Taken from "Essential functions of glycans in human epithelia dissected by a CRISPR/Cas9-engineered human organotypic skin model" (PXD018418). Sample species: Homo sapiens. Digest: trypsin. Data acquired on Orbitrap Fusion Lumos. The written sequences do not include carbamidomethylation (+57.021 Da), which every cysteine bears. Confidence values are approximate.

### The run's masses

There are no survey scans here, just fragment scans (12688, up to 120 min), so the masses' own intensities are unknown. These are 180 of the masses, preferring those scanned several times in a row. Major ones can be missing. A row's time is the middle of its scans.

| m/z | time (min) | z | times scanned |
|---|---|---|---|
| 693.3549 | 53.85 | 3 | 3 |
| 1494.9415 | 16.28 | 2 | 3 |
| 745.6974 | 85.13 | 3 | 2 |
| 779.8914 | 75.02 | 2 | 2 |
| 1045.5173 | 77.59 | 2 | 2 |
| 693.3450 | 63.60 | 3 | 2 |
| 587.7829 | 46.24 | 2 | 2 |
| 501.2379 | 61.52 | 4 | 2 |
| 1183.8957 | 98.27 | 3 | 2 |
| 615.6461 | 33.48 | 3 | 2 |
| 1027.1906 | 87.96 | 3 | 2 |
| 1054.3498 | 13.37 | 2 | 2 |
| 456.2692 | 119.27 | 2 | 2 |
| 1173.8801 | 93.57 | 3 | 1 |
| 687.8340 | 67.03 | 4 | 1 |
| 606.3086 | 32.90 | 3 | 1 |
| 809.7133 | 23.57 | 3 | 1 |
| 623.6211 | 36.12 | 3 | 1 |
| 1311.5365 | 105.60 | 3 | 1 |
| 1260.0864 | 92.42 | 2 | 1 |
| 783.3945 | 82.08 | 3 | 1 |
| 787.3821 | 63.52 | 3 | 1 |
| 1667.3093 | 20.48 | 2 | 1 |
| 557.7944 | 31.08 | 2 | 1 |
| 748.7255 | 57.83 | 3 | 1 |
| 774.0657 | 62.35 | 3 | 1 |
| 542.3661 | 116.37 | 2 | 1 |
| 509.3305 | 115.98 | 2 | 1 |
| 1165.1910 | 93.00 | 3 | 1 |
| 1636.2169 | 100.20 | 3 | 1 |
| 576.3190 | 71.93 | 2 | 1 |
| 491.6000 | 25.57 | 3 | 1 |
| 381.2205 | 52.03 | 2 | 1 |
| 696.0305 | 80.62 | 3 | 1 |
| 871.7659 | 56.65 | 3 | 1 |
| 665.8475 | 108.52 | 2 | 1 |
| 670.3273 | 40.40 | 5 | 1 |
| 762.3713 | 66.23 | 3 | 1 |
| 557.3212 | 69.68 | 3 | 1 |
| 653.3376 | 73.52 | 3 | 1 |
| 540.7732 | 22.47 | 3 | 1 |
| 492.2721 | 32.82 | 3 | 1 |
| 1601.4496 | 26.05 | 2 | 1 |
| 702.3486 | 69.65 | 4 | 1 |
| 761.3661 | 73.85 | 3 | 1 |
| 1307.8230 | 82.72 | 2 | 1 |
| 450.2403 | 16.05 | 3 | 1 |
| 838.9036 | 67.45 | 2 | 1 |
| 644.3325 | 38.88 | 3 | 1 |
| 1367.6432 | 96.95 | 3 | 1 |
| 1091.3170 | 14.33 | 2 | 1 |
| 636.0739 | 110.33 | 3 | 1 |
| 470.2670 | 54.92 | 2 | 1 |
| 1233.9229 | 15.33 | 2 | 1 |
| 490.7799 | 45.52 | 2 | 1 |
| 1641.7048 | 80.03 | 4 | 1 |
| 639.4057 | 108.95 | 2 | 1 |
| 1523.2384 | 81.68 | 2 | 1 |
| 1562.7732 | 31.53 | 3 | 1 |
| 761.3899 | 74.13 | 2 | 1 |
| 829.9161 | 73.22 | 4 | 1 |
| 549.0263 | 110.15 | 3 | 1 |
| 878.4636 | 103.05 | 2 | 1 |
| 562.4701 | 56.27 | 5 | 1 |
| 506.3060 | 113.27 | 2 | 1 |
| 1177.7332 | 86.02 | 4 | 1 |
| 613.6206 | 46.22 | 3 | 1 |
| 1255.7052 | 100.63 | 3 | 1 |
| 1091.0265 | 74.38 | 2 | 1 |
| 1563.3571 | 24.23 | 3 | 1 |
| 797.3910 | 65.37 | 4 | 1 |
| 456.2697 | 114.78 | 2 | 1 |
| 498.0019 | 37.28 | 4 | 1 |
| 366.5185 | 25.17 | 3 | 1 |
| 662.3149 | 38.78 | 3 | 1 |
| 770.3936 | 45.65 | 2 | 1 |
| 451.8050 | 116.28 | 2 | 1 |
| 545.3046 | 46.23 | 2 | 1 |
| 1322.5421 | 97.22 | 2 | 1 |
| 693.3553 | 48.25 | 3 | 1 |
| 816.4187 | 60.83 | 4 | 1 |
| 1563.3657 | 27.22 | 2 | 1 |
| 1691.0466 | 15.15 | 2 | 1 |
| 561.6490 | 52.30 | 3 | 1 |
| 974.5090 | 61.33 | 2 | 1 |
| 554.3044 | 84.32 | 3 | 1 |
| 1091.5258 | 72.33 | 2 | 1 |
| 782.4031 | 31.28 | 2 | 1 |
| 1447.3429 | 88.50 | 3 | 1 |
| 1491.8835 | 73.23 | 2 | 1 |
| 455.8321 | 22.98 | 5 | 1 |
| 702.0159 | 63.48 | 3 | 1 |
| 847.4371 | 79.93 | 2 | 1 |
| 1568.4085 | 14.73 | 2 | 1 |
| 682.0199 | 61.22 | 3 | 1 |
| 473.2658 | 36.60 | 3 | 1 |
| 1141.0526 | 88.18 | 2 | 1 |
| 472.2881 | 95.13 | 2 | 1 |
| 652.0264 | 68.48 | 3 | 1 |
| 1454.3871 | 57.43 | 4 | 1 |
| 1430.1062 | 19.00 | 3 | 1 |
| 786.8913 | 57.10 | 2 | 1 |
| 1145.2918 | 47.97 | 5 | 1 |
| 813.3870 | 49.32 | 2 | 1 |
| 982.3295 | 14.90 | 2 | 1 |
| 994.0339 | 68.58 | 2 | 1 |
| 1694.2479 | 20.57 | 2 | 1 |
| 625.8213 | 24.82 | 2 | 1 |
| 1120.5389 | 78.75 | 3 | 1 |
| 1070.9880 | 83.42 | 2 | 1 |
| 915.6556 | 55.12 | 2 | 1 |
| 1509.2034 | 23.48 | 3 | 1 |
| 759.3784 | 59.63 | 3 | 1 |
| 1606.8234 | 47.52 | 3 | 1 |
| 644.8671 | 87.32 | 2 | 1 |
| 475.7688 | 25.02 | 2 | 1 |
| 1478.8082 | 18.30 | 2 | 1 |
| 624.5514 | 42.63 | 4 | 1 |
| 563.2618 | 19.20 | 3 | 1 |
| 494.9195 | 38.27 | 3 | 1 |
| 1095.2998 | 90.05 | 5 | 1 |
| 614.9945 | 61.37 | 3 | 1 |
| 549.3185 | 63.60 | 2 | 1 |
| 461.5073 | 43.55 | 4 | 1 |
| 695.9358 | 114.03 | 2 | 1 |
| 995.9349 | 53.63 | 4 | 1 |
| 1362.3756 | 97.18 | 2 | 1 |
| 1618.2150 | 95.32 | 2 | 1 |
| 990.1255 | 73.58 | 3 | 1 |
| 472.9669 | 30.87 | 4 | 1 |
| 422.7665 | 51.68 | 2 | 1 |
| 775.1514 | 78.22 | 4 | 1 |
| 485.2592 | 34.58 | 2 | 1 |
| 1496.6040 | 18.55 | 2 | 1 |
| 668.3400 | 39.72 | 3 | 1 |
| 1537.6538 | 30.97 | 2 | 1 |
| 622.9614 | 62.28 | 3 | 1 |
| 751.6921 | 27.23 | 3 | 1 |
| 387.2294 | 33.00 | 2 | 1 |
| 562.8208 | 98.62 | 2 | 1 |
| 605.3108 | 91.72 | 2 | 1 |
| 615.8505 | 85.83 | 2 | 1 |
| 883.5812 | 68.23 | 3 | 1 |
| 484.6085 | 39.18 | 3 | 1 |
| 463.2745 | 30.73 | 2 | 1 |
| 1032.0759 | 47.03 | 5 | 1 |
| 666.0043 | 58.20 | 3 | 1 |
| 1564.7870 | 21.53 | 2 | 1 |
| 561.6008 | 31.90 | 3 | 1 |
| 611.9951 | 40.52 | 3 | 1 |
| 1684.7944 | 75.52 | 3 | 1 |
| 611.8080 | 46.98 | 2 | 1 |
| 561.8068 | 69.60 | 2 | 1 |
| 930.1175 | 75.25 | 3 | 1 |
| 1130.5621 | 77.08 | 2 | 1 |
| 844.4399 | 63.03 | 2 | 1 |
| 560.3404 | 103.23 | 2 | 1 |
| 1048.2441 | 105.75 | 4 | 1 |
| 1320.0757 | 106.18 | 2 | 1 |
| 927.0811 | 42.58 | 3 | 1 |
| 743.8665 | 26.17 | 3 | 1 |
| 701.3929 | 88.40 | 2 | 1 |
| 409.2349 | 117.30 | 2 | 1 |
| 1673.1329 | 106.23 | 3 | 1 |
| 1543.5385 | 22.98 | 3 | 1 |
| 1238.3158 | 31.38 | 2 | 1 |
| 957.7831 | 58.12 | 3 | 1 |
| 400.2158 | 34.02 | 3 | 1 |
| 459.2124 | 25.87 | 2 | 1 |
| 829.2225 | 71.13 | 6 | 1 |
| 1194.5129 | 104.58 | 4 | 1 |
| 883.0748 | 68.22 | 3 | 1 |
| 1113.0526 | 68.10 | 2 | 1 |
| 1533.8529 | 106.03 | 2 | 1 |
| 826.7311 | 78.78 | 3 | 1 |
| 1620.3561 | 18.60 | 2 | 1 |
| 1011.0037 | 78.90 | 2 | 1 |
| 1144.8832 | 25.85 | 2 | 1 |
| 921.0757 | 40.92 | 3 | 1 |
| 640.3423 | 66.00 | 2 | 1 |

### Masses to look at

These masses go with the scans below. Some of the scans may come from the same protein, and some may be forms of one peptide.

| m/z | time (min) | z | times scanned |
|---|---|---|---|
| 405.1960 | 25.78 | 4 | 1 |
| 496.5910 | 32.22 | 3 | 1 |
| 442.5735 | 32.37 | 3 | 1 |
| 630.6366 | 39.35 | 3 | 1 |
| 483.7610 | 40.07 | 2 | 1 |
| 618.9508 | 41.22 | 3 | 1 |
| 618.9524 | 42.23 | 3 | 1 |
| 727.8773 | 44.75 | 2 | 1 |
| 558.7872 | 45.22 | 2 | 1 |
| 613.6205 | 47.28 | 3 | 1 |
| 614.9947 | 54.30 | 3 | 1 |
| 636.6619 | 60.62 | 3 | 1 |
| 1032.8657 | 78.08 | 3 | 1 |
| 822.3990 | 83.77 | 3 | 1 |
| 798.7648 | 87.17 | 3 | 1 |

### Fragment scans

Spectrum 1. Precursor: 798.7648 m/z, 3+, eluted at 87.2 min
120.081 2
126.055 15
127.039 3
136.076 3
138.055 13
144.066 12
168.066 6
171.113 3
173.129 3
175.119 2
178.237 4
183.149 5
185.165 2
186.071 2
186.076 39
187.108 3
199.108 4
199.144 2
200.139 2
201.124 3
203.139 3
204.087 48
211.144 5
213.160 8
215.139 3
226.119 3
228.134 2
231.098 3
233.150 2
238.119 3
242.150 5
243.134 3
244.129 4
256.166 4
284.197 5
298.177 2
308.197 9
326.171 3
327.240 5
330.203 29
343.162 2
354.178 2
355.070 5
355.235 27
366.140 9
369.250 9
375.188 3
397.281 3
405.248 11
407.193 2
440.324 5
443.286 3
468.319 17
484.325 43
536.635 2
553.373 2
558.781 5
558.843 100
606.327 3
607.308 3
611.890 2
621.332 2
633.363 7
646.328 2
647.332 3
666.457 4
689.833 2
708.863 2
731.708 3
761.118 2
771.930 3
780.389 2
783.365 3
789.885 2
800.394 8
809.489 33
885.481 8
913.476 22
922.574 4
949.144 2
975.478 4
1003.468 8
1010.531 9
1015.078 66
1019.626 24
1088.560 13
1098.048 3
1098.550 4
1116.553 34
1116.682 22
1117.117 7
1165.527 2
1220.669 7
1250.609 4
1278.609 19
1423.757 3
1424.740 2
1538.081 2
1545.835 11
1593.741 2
Ion assignments:
  558.84 y10++
  1015.08 Y0++
  204.09 HexNAc
  484.33 y4
  186.08 HexNAc-H2O
  809.49 y7
  1019.63 y9
  913.48 b8
  1116.68 y10
  138.06 HexNAc fragment
  144.07 HexNAc fragment
  405.25 y7++
  1545.84 b14
  308.20 internal-LPP
  366.14 HexHexNAc
  1010.53 b9
  800.39 b7
  885.48 a8
  213.16 internal-VL
  633.36 internal-PPLPLD
  1220.67 b11
  168.07 HexNAc-2H2O
  211.14 internal-LP
  183.15 internal-LP-CO
  922.57 y8
  231.10 internal-ET
  173.13 internal-TV-CO
  783.37 b7-NH3
  201.12 internal-TV
  326.17 internal-PLD
  185.17 internal-VL-CO
  343.16 internal-VEN
  200.14 internal-NL-CO
  228.13 internal-NL
  175.12 y1
Candidate: ARET[+365.1322]VENLPPLPLDPVLR (confidence 0.90)
Source protein: Solute carrier family 38 member 10 (SLC38A10, Q9HBR0)

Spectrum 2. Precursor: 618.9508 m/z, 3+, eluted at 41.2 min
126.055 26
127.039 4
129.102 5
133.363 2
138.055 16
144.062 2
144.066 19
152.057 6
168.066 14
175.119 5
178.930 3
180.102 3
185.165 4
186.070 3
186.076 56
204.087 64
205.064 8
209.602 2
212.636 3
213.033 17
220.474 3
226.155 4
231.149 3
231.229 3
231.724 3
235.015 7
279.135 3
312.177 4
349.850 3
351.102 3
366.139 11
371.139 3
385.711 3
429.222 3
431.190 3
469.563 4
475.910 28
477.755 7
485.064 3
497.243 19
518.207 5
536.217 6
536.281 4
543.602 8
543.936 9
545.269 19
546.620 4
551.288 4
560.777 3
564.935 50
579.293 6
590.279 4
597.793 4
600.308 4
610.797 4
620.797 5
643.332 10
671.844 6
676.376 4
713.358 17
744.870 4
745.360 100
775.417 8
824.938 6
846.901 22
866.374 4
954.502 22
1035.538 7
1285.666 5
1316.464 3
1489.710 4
Ion assignments:
  745.36 Y0++
  204.09 HexNAc
  186.08 HexNAc-H2O
  564.94 Y1+++
  846.90 Y1++
  954.50 y9
  144.07 HexNAc fragment
  545.27 y5
  497.24 Y0+++
  138.06 HexNAc fragment
  168.07 HexNAc-2H2O
  366.14 HexHexNAc
  643.33 y12++
  205.06 b2
  477.76 y9++
  536.22 b5
  671.84 y13++
  1285.67 y12
  518.21 b5-H2O
  175.12 y1
  226.16 internal-PK
  1489.71 Y0
  551.29 y10++
  371.14 b4-H2O
  429.22 y12+++
  431.19 y4-NH3
  385.71 y7++
Candidate: M[+15.9949]GPSFPSPKPGSER + O-linked sugar of composition HexNAc1Hex1 (+365.132 Da) (site open) (confidence 0.90)
Source protein: Nectin-2 (NECTIN2, Q92692)

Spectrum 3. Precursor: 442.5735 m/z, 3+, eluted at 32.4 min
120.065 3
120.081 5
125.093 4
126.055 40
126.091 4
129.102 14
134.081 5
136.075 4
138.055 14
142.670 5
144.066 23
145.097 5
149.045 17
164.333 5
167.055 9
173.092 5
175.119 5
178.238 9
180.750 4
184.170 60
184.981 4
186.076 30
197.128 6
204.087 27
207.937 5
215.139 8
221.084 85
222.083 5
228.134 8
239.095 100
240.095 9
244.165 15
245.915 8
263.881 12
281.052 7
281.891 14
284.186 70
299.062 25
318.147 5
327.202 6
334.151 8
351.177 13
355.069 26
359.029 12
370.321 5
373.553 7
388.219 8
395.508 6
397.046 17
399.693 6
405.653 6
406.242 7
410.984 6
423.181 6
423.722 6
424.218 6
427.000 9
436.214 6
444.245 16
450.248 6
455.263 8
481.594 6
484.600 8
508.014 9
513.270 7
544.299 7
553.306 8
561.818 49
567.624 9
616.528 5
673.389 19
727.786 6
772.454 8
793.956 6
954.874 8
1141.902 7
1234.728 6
Ion assignments:
  561.82 Y0++
  186.08 HexNAc-H2O
  204.09 HexNAc
  144.07 HexNAc fragment
  673.39 y6
  244.17 y2
  129.10 y1-H2O
  138.06 HexNAc fragment
  351.18 b3
  334.15 b3-NH3
  455.26 y8++
  772.45 y7
  450.25 b4
Candidate: VNHVTLSQPK plus O-linked sugar of composition HexNAc1 (+203.079 Da), site not determined (confidence 0.90)
Source protein: Beta-2-microglobulin (B2M, P61769)

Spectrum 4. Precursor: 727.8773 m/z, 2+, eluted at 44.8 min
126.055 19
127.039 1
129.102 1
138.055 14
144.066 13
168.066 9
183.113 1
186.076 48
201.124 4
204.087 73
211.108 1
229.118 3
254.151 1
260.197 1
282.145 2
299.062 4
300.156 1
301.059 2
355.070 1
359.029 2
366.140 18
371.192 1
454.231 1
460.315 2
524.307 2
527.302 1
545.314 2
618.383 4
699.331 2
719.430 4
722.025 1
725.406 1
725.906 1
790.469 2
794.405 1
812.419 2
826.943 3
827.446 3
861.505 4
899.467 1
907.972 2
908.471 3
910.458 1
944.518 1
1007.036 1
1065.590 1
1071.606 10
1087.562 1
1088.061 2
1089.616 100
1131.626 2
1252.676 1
Ion assignments:
  1089.62 Y0
  204.09 HexNAc
  186.08 HexNAc-H2O
  366.14 HexHexNAc
  138.06 HexNAc fragment
  144.07 HexNAc fragment
  168.07 HexNAc-2H2O
  618.38 y6
  201.12 a2
  719.43 y7
  861.51 y9
  229.12 b2
  460.32 y4
  699.33 b8-H2O
  545.31 Y0++
  812.42 b9-H2O
  282.15 b3-H2O
  790.47 y8
  454.23 b5-H2O
  300.16 b3
  211.11 b2-H2O
  129.10 y1-H2O
  371.19 b4
  260.20 y2
Candidate: EVAATGTSILK with O-linked sugar of composition HexNAc1Hex1 (+365.132 Da); the site is not settled (confidence 0.90)
Source protein: Solute carrier family 38 member 10 (SLC38A10, Q9HBR0)

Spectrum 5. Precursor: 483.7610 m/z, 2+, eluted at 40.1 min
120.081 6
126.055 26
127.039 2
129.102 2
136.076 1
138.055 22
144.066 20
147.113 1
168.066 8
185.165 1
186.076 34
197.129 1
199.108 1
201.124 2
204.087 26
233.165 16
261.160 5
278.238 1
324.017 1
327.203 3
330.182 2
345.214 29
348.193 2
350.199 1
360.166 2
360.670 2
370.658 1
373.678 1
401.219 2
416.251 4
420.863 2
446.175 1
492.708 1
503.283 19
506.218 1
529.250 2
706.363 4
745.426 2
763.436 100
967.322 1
Ion assignments:
  763.44 Y0
  186.08 HexNAc-H2O
  345.21 y3
  204.09 HexNAc
  138.06 HexNAc fragment
  144.07 HexNAc fragment
  503.28 y5
  233.17 a2
  168.07 HexNAc-2H2O
  120.08 imm F
  261.16 b2
  416.25 y4
  327.20 y3-H2O
  348.19 b3
  129.10 y1-H2O
  401.22 b4-H2O
  201.12 internal-IS
  330.18 b3-H2O
  147.11 y1
  199.11 internal-PT
Candidate: FISAPTK with O-linked sugar of composition HexNAc1 (+203.079 Da); the site is not settled (confidence 0.90)
Source protein: Procollagen galactosyltransferase 1 (COLGALT1, Q8NBJ5)

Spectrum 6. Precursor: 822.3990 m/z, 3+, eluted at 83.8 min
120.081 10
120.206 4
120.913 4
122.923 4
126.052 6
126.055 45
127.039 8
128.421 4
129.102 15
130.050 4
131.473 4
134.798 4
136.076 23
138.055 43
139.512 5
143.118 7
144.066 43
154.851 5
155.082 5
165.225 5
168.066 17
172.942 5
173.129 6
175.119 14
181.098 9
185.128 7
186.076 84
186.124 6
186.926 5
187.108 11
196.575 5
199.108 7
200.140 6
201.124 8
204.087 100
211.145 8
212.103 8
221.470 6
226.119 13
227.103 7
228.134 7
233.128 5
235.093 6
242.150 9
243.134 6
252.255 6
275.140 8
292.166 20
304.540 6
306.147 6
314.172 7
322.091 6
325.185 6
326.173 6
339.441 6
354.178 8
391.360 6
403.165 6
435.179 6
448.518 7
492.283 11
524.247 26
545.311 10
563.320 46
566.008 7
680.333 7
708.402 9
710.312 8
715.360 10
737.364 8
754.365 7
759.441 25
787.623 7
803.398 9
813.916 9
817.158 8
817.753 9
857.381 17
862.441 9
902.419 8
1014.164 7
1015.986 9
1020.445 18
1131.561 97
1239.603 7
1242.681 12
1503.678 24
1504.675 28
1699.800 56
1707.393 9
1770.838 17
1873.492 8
Ion assignments:
  204.09 HexNAc
  1131.56 Y0++
  186.08 HexNAc-H2O
  1699.80 y15
  563.32 b5
  138.06 HexNAc fragment
  144.07 HexNAc fragment
  1504.68 y13 13C
  524.25 y4
  759.44 b7
  1503.68 y13
  136.08 imm Y
  292.17 internal-YK
  1020.45 y8
  168.07 HexNAc-2H2O
  857.38 y7
  1770.84 y16
  175.12 y1
  1242.68 b12
  492.28 b4
  545.31 b5-H2O
  120.08 imm F
  181.10 internal-PT-H2O
  710.31 y6
  201.12 b2
  199.11 internal-PT
  173.13 a2
  200.14 internal-KA
Candidate: VTYKAPVPTGEVYFADSFDR + O-linked sugar of composition HexNAc1 (+203.079 Da) (site open) (confidence 0.90)
Source protein: Calnexin (CANX, P27824)

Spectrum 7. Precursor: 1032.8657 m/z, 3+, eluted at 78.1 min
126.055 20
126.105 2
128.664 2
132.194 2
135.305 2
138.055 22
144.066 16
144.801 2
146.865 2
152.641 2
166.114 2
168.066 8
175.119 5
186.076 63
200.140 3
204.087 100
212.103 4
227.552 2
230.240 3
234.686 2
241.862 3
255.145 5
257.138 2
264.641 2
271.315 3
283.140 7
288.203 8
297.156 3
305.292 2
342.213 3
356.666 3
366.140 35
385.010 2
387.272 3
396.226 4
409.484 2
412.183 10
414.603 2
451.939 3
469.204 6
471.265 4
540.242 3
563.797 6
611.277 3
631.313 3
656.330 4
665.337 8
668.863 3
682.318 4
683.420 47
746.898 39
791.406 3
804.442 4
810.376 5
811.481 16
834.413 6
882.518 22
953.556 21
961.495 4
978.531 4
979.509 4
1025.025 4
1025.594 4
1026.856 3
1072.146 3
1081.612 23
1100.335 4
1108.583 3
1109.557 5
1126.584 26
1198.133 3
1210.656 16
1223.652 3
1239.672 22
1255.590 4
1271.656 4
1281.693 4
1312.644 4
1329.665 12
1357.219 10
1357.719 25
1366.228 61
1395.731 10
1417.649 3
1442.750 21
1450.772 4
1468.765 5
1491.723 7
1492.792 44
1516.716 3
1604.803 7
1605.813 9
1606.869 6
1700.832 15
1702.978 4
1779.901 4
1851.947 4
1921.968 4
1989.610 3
Ion assignments:
  204.09 HexNAc
  186.08 HexNAc-H2O
  1366.23 Y0++
  683.42 y6
  1492.79 y16
  746.90 y16++
  366.14 HexHexNAc
  1126.58 b11
  1081.61 y11
  882.52 y8
  138.06 HexNAc fragment
  1239.67 b12
  953.56 y9
  144.07 HexNAc fragment
  1210.66 y12
  811.48 y7
  412.18 internal-PGGAE
  1395.73 y15
  288.20 y2
  168.07 HexNAc-2H2O
  283.14 internal-PGGA
  563.80 b11++
  469.20 internal-PGGAEG
  1109.56 b11-NH3
  175.12 y1
  396.23 internal-PQAV
  1450.77 b15
  1281.69 y13
  471.27 b4
  212.10 internal-PGG
  1025.03 b22++
  387.27 y3
  200.14 a2
  668.86 b13++
  1108.58 b11-H2O
  342.21 y6++
  297.16 b3-H2O
Candidate: QVS[+365.1322]RDLGLAADLPGGAEGAAAQPQAVLR (confidence 0.90)
Source protein: Solute carrier family 38 member 10 (SLC38A10, Q9HBR0)

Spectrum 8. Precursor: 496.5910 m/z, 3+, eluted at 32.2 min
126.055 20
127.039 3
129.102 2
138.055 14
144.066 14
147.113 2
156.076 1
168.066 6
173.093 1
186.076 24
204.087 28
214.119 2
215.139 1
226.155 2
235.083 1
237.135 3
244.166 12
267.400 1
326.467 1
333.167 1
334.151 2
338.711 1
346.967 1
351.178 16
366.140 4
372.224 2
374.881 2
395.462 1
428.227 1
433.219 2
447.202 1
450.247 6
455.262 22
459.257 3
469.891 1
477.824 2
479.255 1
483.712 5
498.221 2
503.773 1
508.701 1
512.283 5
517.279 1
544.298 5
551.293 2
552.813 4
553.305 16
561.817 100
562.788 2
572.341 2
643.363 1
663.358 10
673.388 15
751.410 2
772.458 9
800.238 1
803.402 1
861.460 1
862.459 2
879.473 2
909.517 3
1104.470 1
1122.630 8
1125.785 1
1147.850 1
Ion assignments:
  561.82 Y0++
  204.09 HexNAc
  186.08 HexNAc-H2O
  455.26 y8++
  351.18 b3
  673.39 y6
  144.07 HexNAc fragment
  138.06 HexNAc fragment
  244.17 y2
  663.36 Y1++
  772.46 y7
  1122.63 Y0
  450.25 b4
  168.07 HexNAc-2H2O
  512.28 y9++
  366.14 HexHexNAc
  459.26 y4
  237.14 internal-HV
  909.52 y8
  129.10 y1-H2O
  551.29 b5
  879.47 b8
  226.16 y2-H2O
  214.12 b2
  334.15 b3-NH3
  374.88 Y0+++
  433.22 b4-NH3
  572.34 y5
  372.22 y3
  147.11 y1
  751.41 b7
  862.46 b8-H2O 13C
  333.17 b3-H2O
  861.46 b8-H2O
  215.14 internal-TL
  503.77 y9-NH3++
Candidate: VNHVTLSQPK with O-linked sugar of composition HexNAc1Hex1 (+365.132 Da) (unlocalised) (confidence 0.90)
Source protein: Beta-2-microglobulin (B2M, P61769)

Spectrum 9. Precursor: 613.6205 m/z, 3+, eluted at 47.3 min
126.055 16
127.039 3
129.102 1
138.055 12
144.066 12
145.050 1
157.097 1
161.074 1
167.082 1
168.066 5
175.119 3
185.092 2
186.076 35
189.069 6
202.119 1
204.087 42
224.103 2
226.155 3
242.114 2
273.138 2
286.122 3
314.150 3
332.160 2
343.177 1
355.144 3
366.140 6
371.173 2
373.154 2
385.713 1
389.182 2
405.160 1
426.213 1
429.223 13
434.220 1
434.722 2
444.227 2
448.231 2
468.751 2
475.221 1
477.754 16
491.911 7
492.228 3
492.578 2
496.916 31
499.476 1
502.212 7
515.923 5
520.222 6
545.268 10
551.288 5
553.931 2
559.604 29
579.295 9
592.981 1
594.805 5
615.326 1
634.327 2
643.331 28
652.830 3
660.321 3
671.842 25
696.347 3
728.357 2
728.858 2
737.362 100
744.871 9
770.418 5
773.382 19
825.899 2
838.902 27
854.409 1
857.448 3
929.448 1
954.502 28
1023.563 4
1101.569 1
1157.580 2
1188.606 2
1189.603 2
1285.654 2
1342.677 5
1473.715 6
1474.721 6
Ion assignments:
  737.36 Y0++
  204.09 HexNAc
  186.08 HexNAc-H2O
  559.60 Y1+++
  643.33 y12++
  954.50 y9
  838.90 Y1++
  671.84 y13++
  477.75 y9++
  429.22 y8++
  138.06 HexNAc fragment
  144.07 HexNAc fragment
  545.27 y5
  491.91 Y0+++
  502.21 b5-H2O
  366.14 HexHexNAc
  520.22 b5
  1474.72 Y0 13C
  189.07 b2
  1473.72 Y0
  551.29 y10++
  594.81 y11++
  168.07 HexNAc-2H2O
  1342.68 y13
  770.42 y7
  355.14 b4-H2O
  286.12 b3
  492.23 a5
  226.16 internal-PK
  175.12 y1
  314.15 internal-PSF-H2O
  857.45 y8
  1285.65 y12
  468.75 y9-H2O++
  273.14 y5++
  224.10 internal-GPS-H2O
  242.11 internal-GPS
  185.09 internal-PS
  332.16 internal-PSF
  448.23 y13+++
  389.18 internal-GPSF
  1189.60 y11 13C
  1188.61 y11
  634.33 y12-H2O++
  373.15 b4
  161.07 a2
  1101.57 y10
  385.71 y7++
  929.45 b9
  167.08 internal-PS-H2O
  157.10 internal-PS-CO
Candidate: MGPSFPSPKPGSER and O-linked sugar of composition HexNAc1Hex1 (+365.132 Da), position not fixed by the fragments (confidence 0.90)
Source protein: Nectin-2 (NECTIN2, Q92692)

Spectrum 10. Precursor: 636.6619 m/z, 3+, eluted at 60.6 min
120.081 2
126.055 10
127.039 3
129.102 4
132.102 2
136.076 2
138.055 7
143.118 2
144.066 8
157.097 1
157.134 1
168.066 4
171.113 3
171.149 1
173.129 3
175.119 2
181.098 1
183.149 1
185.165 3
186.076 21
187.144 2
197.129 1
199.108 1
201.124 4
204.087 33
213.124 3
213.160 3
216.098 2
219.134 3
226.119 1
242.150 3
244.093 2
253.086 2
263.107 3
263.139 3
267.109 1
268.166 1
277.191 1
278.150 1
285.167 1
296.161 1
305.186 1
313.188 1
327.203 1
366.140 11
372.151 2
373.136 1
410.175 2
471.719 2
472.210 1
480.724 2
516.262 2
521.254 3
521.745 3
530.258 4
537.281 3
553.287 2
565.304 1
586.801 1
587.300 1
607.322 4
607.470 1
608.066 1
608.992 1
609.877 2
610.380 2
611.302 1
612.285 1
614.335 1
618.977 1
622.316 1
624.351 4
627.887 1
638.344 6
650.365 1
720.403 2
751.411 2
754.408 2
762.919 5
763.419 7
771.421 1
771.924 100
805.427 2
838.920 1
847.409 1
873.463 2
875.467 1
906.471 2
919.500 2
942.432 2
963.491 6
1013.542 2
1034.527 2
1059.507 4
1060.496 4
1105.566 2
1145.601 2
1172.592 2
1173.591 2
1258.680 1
Ion assignments:
  771.92 Y0++
  204.09 HexNAc
  186.08 HexNAc-H2O
  366.14 HexHexNAc
  144.07 HexNAc fragment
  138.06 HexNAc fragment
  607.32 b5-NH3
  624.35 b5
  168.07 HexNAc-2H2O
  537.28 y5
  171.11 internal-LG
  120.08 imm F
  1145.60 y11
  919.50 y9
  516.26 y10-NH3++
  873.46 Y1++
  805.43 y8-NH3
  175.12 y1
  143.12 internal-LG-CO
  751.41 y7
  650.37 y6
  1258.68 y12
  285.17 b2
  875.47 b8-H2O
Candidate: QRLPEPATLGFSAR with O-linked sugar of composition HexNAc1Hex1 (+365.132 Da) (unlocalised) (confidence 0.90)
Source protein: Neural proliferation differentiation and control protein 1 (NPDC1, Q9NQX5)

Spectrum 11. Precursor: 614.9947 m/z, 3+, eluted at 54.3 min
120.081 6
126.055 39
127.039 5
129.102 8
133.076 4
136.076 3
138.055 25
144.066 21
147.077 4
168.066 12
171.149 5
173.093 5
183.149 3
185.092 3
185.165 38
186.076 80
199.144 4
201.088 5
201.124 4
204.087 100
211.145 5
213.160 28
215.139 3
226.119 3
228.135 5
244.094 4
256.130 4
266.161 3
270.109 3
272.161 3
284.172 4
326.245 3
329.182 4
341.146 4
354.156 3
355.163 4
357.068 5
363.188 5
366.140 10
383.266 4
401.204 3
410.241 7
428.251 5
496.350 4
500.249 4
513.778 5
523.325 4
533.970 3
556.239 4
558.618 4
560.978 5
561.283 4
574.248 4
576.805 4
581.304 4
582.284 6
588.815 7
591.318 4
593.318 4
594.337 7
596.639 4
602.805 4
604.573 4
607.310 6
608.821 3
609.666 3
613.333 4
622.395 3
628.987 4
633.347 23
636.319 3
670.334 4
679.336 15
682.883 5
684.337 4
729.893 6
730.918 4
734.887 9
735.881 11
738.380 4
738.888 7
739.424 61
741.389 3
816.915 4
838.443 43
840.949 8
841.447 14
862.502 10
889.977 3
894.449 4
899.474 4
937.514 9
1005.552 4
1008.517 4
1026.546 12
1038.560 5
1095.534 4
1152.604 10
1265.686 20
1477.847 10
Ion assignments:
  204.09 HexNAc
  186.08 HexNAc-H2O
  739.42 Y0++
  838.44 y7
  185.17 a2
  213.16 b2
  138.06 HexNAc fragment
  633.35 y11++
  144.07 HexNAc fragment
  1265.69 y11
  168.07 HexNAc-2H2O
  1477.85 Y0
  1152.60 y10
  366.14 HexHexNAc
  937.51 y8
  129.10 y1-H2O
  560.98 Y1+++
  682.88 y12++
  363.19 y3
  173.09 y3-H2O++
  1038.56 y9
  428.25 internal-VINT
  228.14 internal-IN
  576.81 y10++
  201.12 internal-TV
  500.25 y4
  613.33 y5
  523.33 b5-H2O
  329.18 internal-INT
  622.40 b6-H2O
  741.39 y6
  226.12 internal-PQ
  326.25 b3
Candidate: IVINTVPQLHSEK plus O-linked sugar of composition HexNAc1Hex1 (+365.132 Da), site not determined (confidence 0.90)
Source protein: Semaphorin-4D (SEMA4D, Q92854)

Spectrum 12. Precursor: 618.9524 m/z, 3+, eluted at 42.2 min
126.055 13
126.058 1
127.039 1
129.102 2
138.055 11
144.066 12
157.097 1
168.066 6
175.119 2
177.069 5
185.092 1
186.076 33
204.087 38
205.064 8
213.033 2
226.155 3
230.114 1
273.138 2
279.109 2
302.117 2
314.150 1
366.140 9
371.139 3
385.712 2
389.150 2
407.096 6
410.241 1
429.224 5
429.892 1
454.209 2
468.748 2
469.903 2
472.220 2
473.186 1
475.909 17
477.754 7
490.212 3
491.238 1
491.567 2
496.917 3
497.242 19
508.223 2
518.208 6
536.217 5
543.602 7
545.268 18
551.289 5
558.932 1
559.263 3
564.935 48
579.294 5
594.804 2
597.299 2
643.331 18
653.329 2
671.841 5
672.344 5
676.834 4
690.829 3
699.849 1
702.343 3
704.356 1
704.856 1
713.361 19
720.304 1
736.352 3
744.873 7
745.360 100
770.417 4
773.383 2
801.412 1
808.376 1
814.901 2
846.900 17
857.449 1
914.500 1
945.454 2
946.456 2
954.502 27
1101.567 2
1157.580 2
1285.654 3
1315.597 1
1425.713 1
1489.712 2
Ion assignments:
  745.36 Y0++
  564.94 Y1+++
  204.09 HexNAc
  186.08 HexNAc-H2O
  954.50 y9
  497.24 Y0+++
  643.33 y12++
  545.27 y5
  846.90 Y1++
  144.07 HexNAc fragment
  138.06 HexNAc fragment
  366.14 HexHexNAc
  205.06 b2
  477.75 y9++
  518.21 b5-H2O
  168.07 HexNAc-2H2O
  429.22 y8++
  536.22 b5
  672.34 y13++ 13C
  551.29 y10++
  671.84 y13++
  177.07 a2
  770.42 y7
  1285.65 y12
  226.16 internal-PK
  371.14 b4-H2O
  273.14 y5++
  594.80 y11++
  1489.71 Y0
  472.22 b5-CH4SO
  175.12 y1
  302.12 b3
  385.71 y7++
  468.75 y9-H2O++
  946.46 b9 13C
  945.45 b9
  508.22 a5
  1101.57 y10
  389.15 b4
  410.24 internal-PSPK
  857.45 y8
  720.30 b7
  185.09 internal-PS
  1315.60 b13
  157.10 internal-PS-CO
Candidate: M[+15.9949]GPSFPSPKPGSER with O-linked sugar of composition HexNAc1Hex1 (+365.132 Da); the site is not settled (confidence 0.90)
Source protein: Nectin-2 (NECTIN2, Q92692)

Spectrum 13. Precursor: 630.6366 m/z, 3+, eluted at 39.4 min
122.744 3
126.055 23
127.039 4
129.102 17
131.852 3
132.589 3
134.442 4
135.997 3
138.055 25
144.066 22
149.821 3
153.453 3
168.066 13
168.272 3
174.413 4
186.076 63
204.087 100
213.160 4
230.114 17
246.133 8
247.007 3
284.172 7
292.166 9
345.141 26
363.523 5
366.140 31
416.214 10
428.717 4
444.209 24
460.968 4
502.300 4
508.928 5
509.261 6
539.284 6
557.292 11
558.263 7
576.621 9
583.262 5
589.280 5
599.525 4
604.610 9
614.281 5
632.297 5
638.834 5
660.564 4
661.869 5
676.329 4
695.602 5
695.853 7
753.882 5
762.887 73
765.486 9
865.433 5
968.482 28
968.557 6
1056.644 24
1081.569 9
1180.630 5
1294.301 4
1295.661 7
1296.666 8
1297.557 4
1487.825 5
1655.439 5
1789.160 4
Ion assignments: no ion series assigned
Candidate: no peptide assigned

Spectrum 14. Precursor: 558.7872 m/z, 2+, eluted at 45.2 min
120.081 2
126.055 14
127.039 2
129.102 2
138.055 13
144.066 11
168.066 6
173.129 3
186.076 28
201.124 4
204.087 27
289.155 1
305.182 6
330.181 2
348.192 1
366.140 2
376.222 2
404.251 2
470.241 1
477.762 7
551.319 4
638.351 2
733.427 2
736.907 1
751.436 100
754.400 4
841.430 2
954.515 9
Ion assignments:
  751.44 Y0
  186.08 HexNAc-H2O
  204.09 HexNAc
  138.06 HexNAc fragment
  144.07 HexNAc fragment
  954.52 Y1
  477.76 Y1++
  168.07 HexNAc-2H2O
  305.18 y3
  551.32 y5
  201.12 b2
  173.13 a2
  638.35 y6
  376.22 Y0++
  330.18 b3-H2O
  404.25 y4
  366.14 HexHexNAc
  120.08 imm F
  129.10 y1-H2O
  348.19 b3
Candidate: LSFVSAK, carrying O-linked sugar of composition HexNAc1Hex1 (+365.132 Da) at an undetermined site (confidence 0.90)
Source protein: Nectin-2 (NECTIN2, Q92692)

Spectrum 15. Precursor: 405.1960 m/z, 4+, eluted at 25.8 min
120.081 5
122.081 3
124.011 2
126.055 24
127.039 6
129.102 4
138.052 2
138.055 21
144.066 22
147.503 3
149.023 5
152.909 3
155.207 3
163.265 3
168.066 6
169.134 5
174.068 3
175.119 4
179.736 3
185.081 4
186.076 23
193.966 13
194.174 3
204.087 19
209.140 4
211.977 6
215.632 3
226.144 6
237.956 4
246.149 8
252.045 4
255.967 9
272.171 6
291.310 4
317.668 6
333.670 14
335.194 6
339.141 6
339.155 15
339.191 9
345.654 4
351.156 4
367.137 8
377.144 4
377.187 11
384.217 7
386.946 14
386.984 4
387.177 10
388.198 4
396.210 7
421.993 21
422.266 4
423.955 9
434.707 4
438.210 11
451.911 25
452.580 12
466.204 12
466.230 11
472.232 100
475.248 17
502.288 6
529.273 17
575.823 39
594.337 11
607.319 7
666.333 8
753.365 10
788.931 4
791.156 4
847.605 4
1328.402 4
Ion assignments:
  472.23 Y0+++
  186.08 HexNAc-H2O
  144.07 HexNAc fragment
  138.06 HexNAc fragment
  204.09 HexNAc
  475.25 y8++
  529.27 y4
  339.16 b10+++
  333.67 y5++
  466.20 b5
  377.19 y6++
  438.21 a5
  753.37 y6
  666.33 y5
  367.14 b4
  168.07 HexNAc-2H2O
  272.17 y2
  339.14 a4
  175.12 y1
  434.71 b9-H2O++
Candidate: GGDHVPVS[+203.0794]HEQPR (confidence 0.90)
Source protein: Solute carrier family 38 member 10 (SLC38A10, Q9HBR0)

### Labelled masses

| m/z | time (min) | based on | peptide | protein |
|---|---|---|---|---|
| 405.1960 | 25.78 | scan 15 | GGDHVPVS[+203.0794]HEQPR | SLC38A10 |
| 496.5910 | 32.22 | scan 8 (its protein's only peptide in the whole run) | VNHVTLSQPK with O-linked sugar of composition HexNAc1Hex1 (+365.132 Da) (unlocalised) | B2M (rests on one peptide) |
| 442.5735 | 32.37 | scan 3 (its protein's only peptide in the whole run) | VNHVTLSQPK plus O-linked sugar of composition HexNAc1 (+203.079 Da), site not determined | B2M (rests on one peptide) |
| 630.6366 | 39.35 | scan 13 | not assigned | - |
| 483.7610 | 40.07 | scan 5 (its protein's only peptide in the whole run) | FISAPTK plus O-linked sugar of composition HexNAc1 (+203.079 Da), site not determined | COLGALT1 (rests on one peptide) |
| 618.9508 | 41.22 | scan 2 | M[+15.9949]GPSFPSPKPGSER with O-linked sugar of composition HexNAc1Hex1 (+365.132 Da); the site is not settled | NECTIN2 |
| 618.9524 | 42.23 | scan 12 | M[+15.9949]GPSFPSPKPGSER with O-linked sugar of composition HexNAc1Hex1 (+365.132 Da); the site is not settled | NECTIN2 |
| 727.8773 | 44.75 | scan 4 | EVAATGTSILK, carrying O-linked sugar of composition HexNAc1Hex1 (+365.132 Da) at an undetermined site | SLC38A10 |
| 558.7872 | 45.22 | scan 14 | LSFVSAK with O-linked sugar of composition HexNAc1Hex1 (+365.132 Da) (unlocalised) | NECTIN2 |
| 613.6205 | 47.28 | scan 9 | MGPSFPSPKPGSER with O-linked sugar of composition HexNAc1Hex1 (+365.132 Da) (unlocalised) | NECTIN2 |
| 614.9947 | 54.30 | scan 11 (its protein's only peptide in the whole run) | IVINTVPQLHSEK with O-linked sugar of composition HexNAc1Hex1 (+365.132 Da) (unlocalised) | SEMA4D (rests on one peptide) |
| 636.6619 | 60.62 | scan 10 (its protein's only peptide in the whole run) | QRLPEPATLGFSAR and O-linked sugar of composition HexNAc1Hex1 (+365.132 Da), position not fixed by the fragments | NPDC1 (rests on one peptide) |
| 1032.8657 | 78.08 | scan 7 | QVS[+365.1322]RDLGLAADLPGGAEGAAAQPQAVLR | SLC38A10 |
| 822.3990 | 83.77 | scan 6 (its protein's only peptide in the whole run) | VTYKAPVPTGEVYFADSFDR + O-linked sugar of composition HexNAc1 (+203.079 Da) (site open) | CANX (rests on one peptide) |
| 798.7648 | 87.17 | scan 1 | ARET[+365.1322]VENLPPLPLDPVLR | SLC38A10 |

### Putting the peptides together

- Scans 1, 4, 7 and 15: 4 peptides of Solute carrier family 38 member 10 (SLC38A10, Q9HBR0). These scans cover residues 769-786, 898-908, 930-957 and 990-1002 of its 1119 residues.
- Scans 2, 9, 12 and 14: 2 peptides of Nectin-2 (NECTIN2, Q92692). These scans cover residues 89-109 of its 538 residues.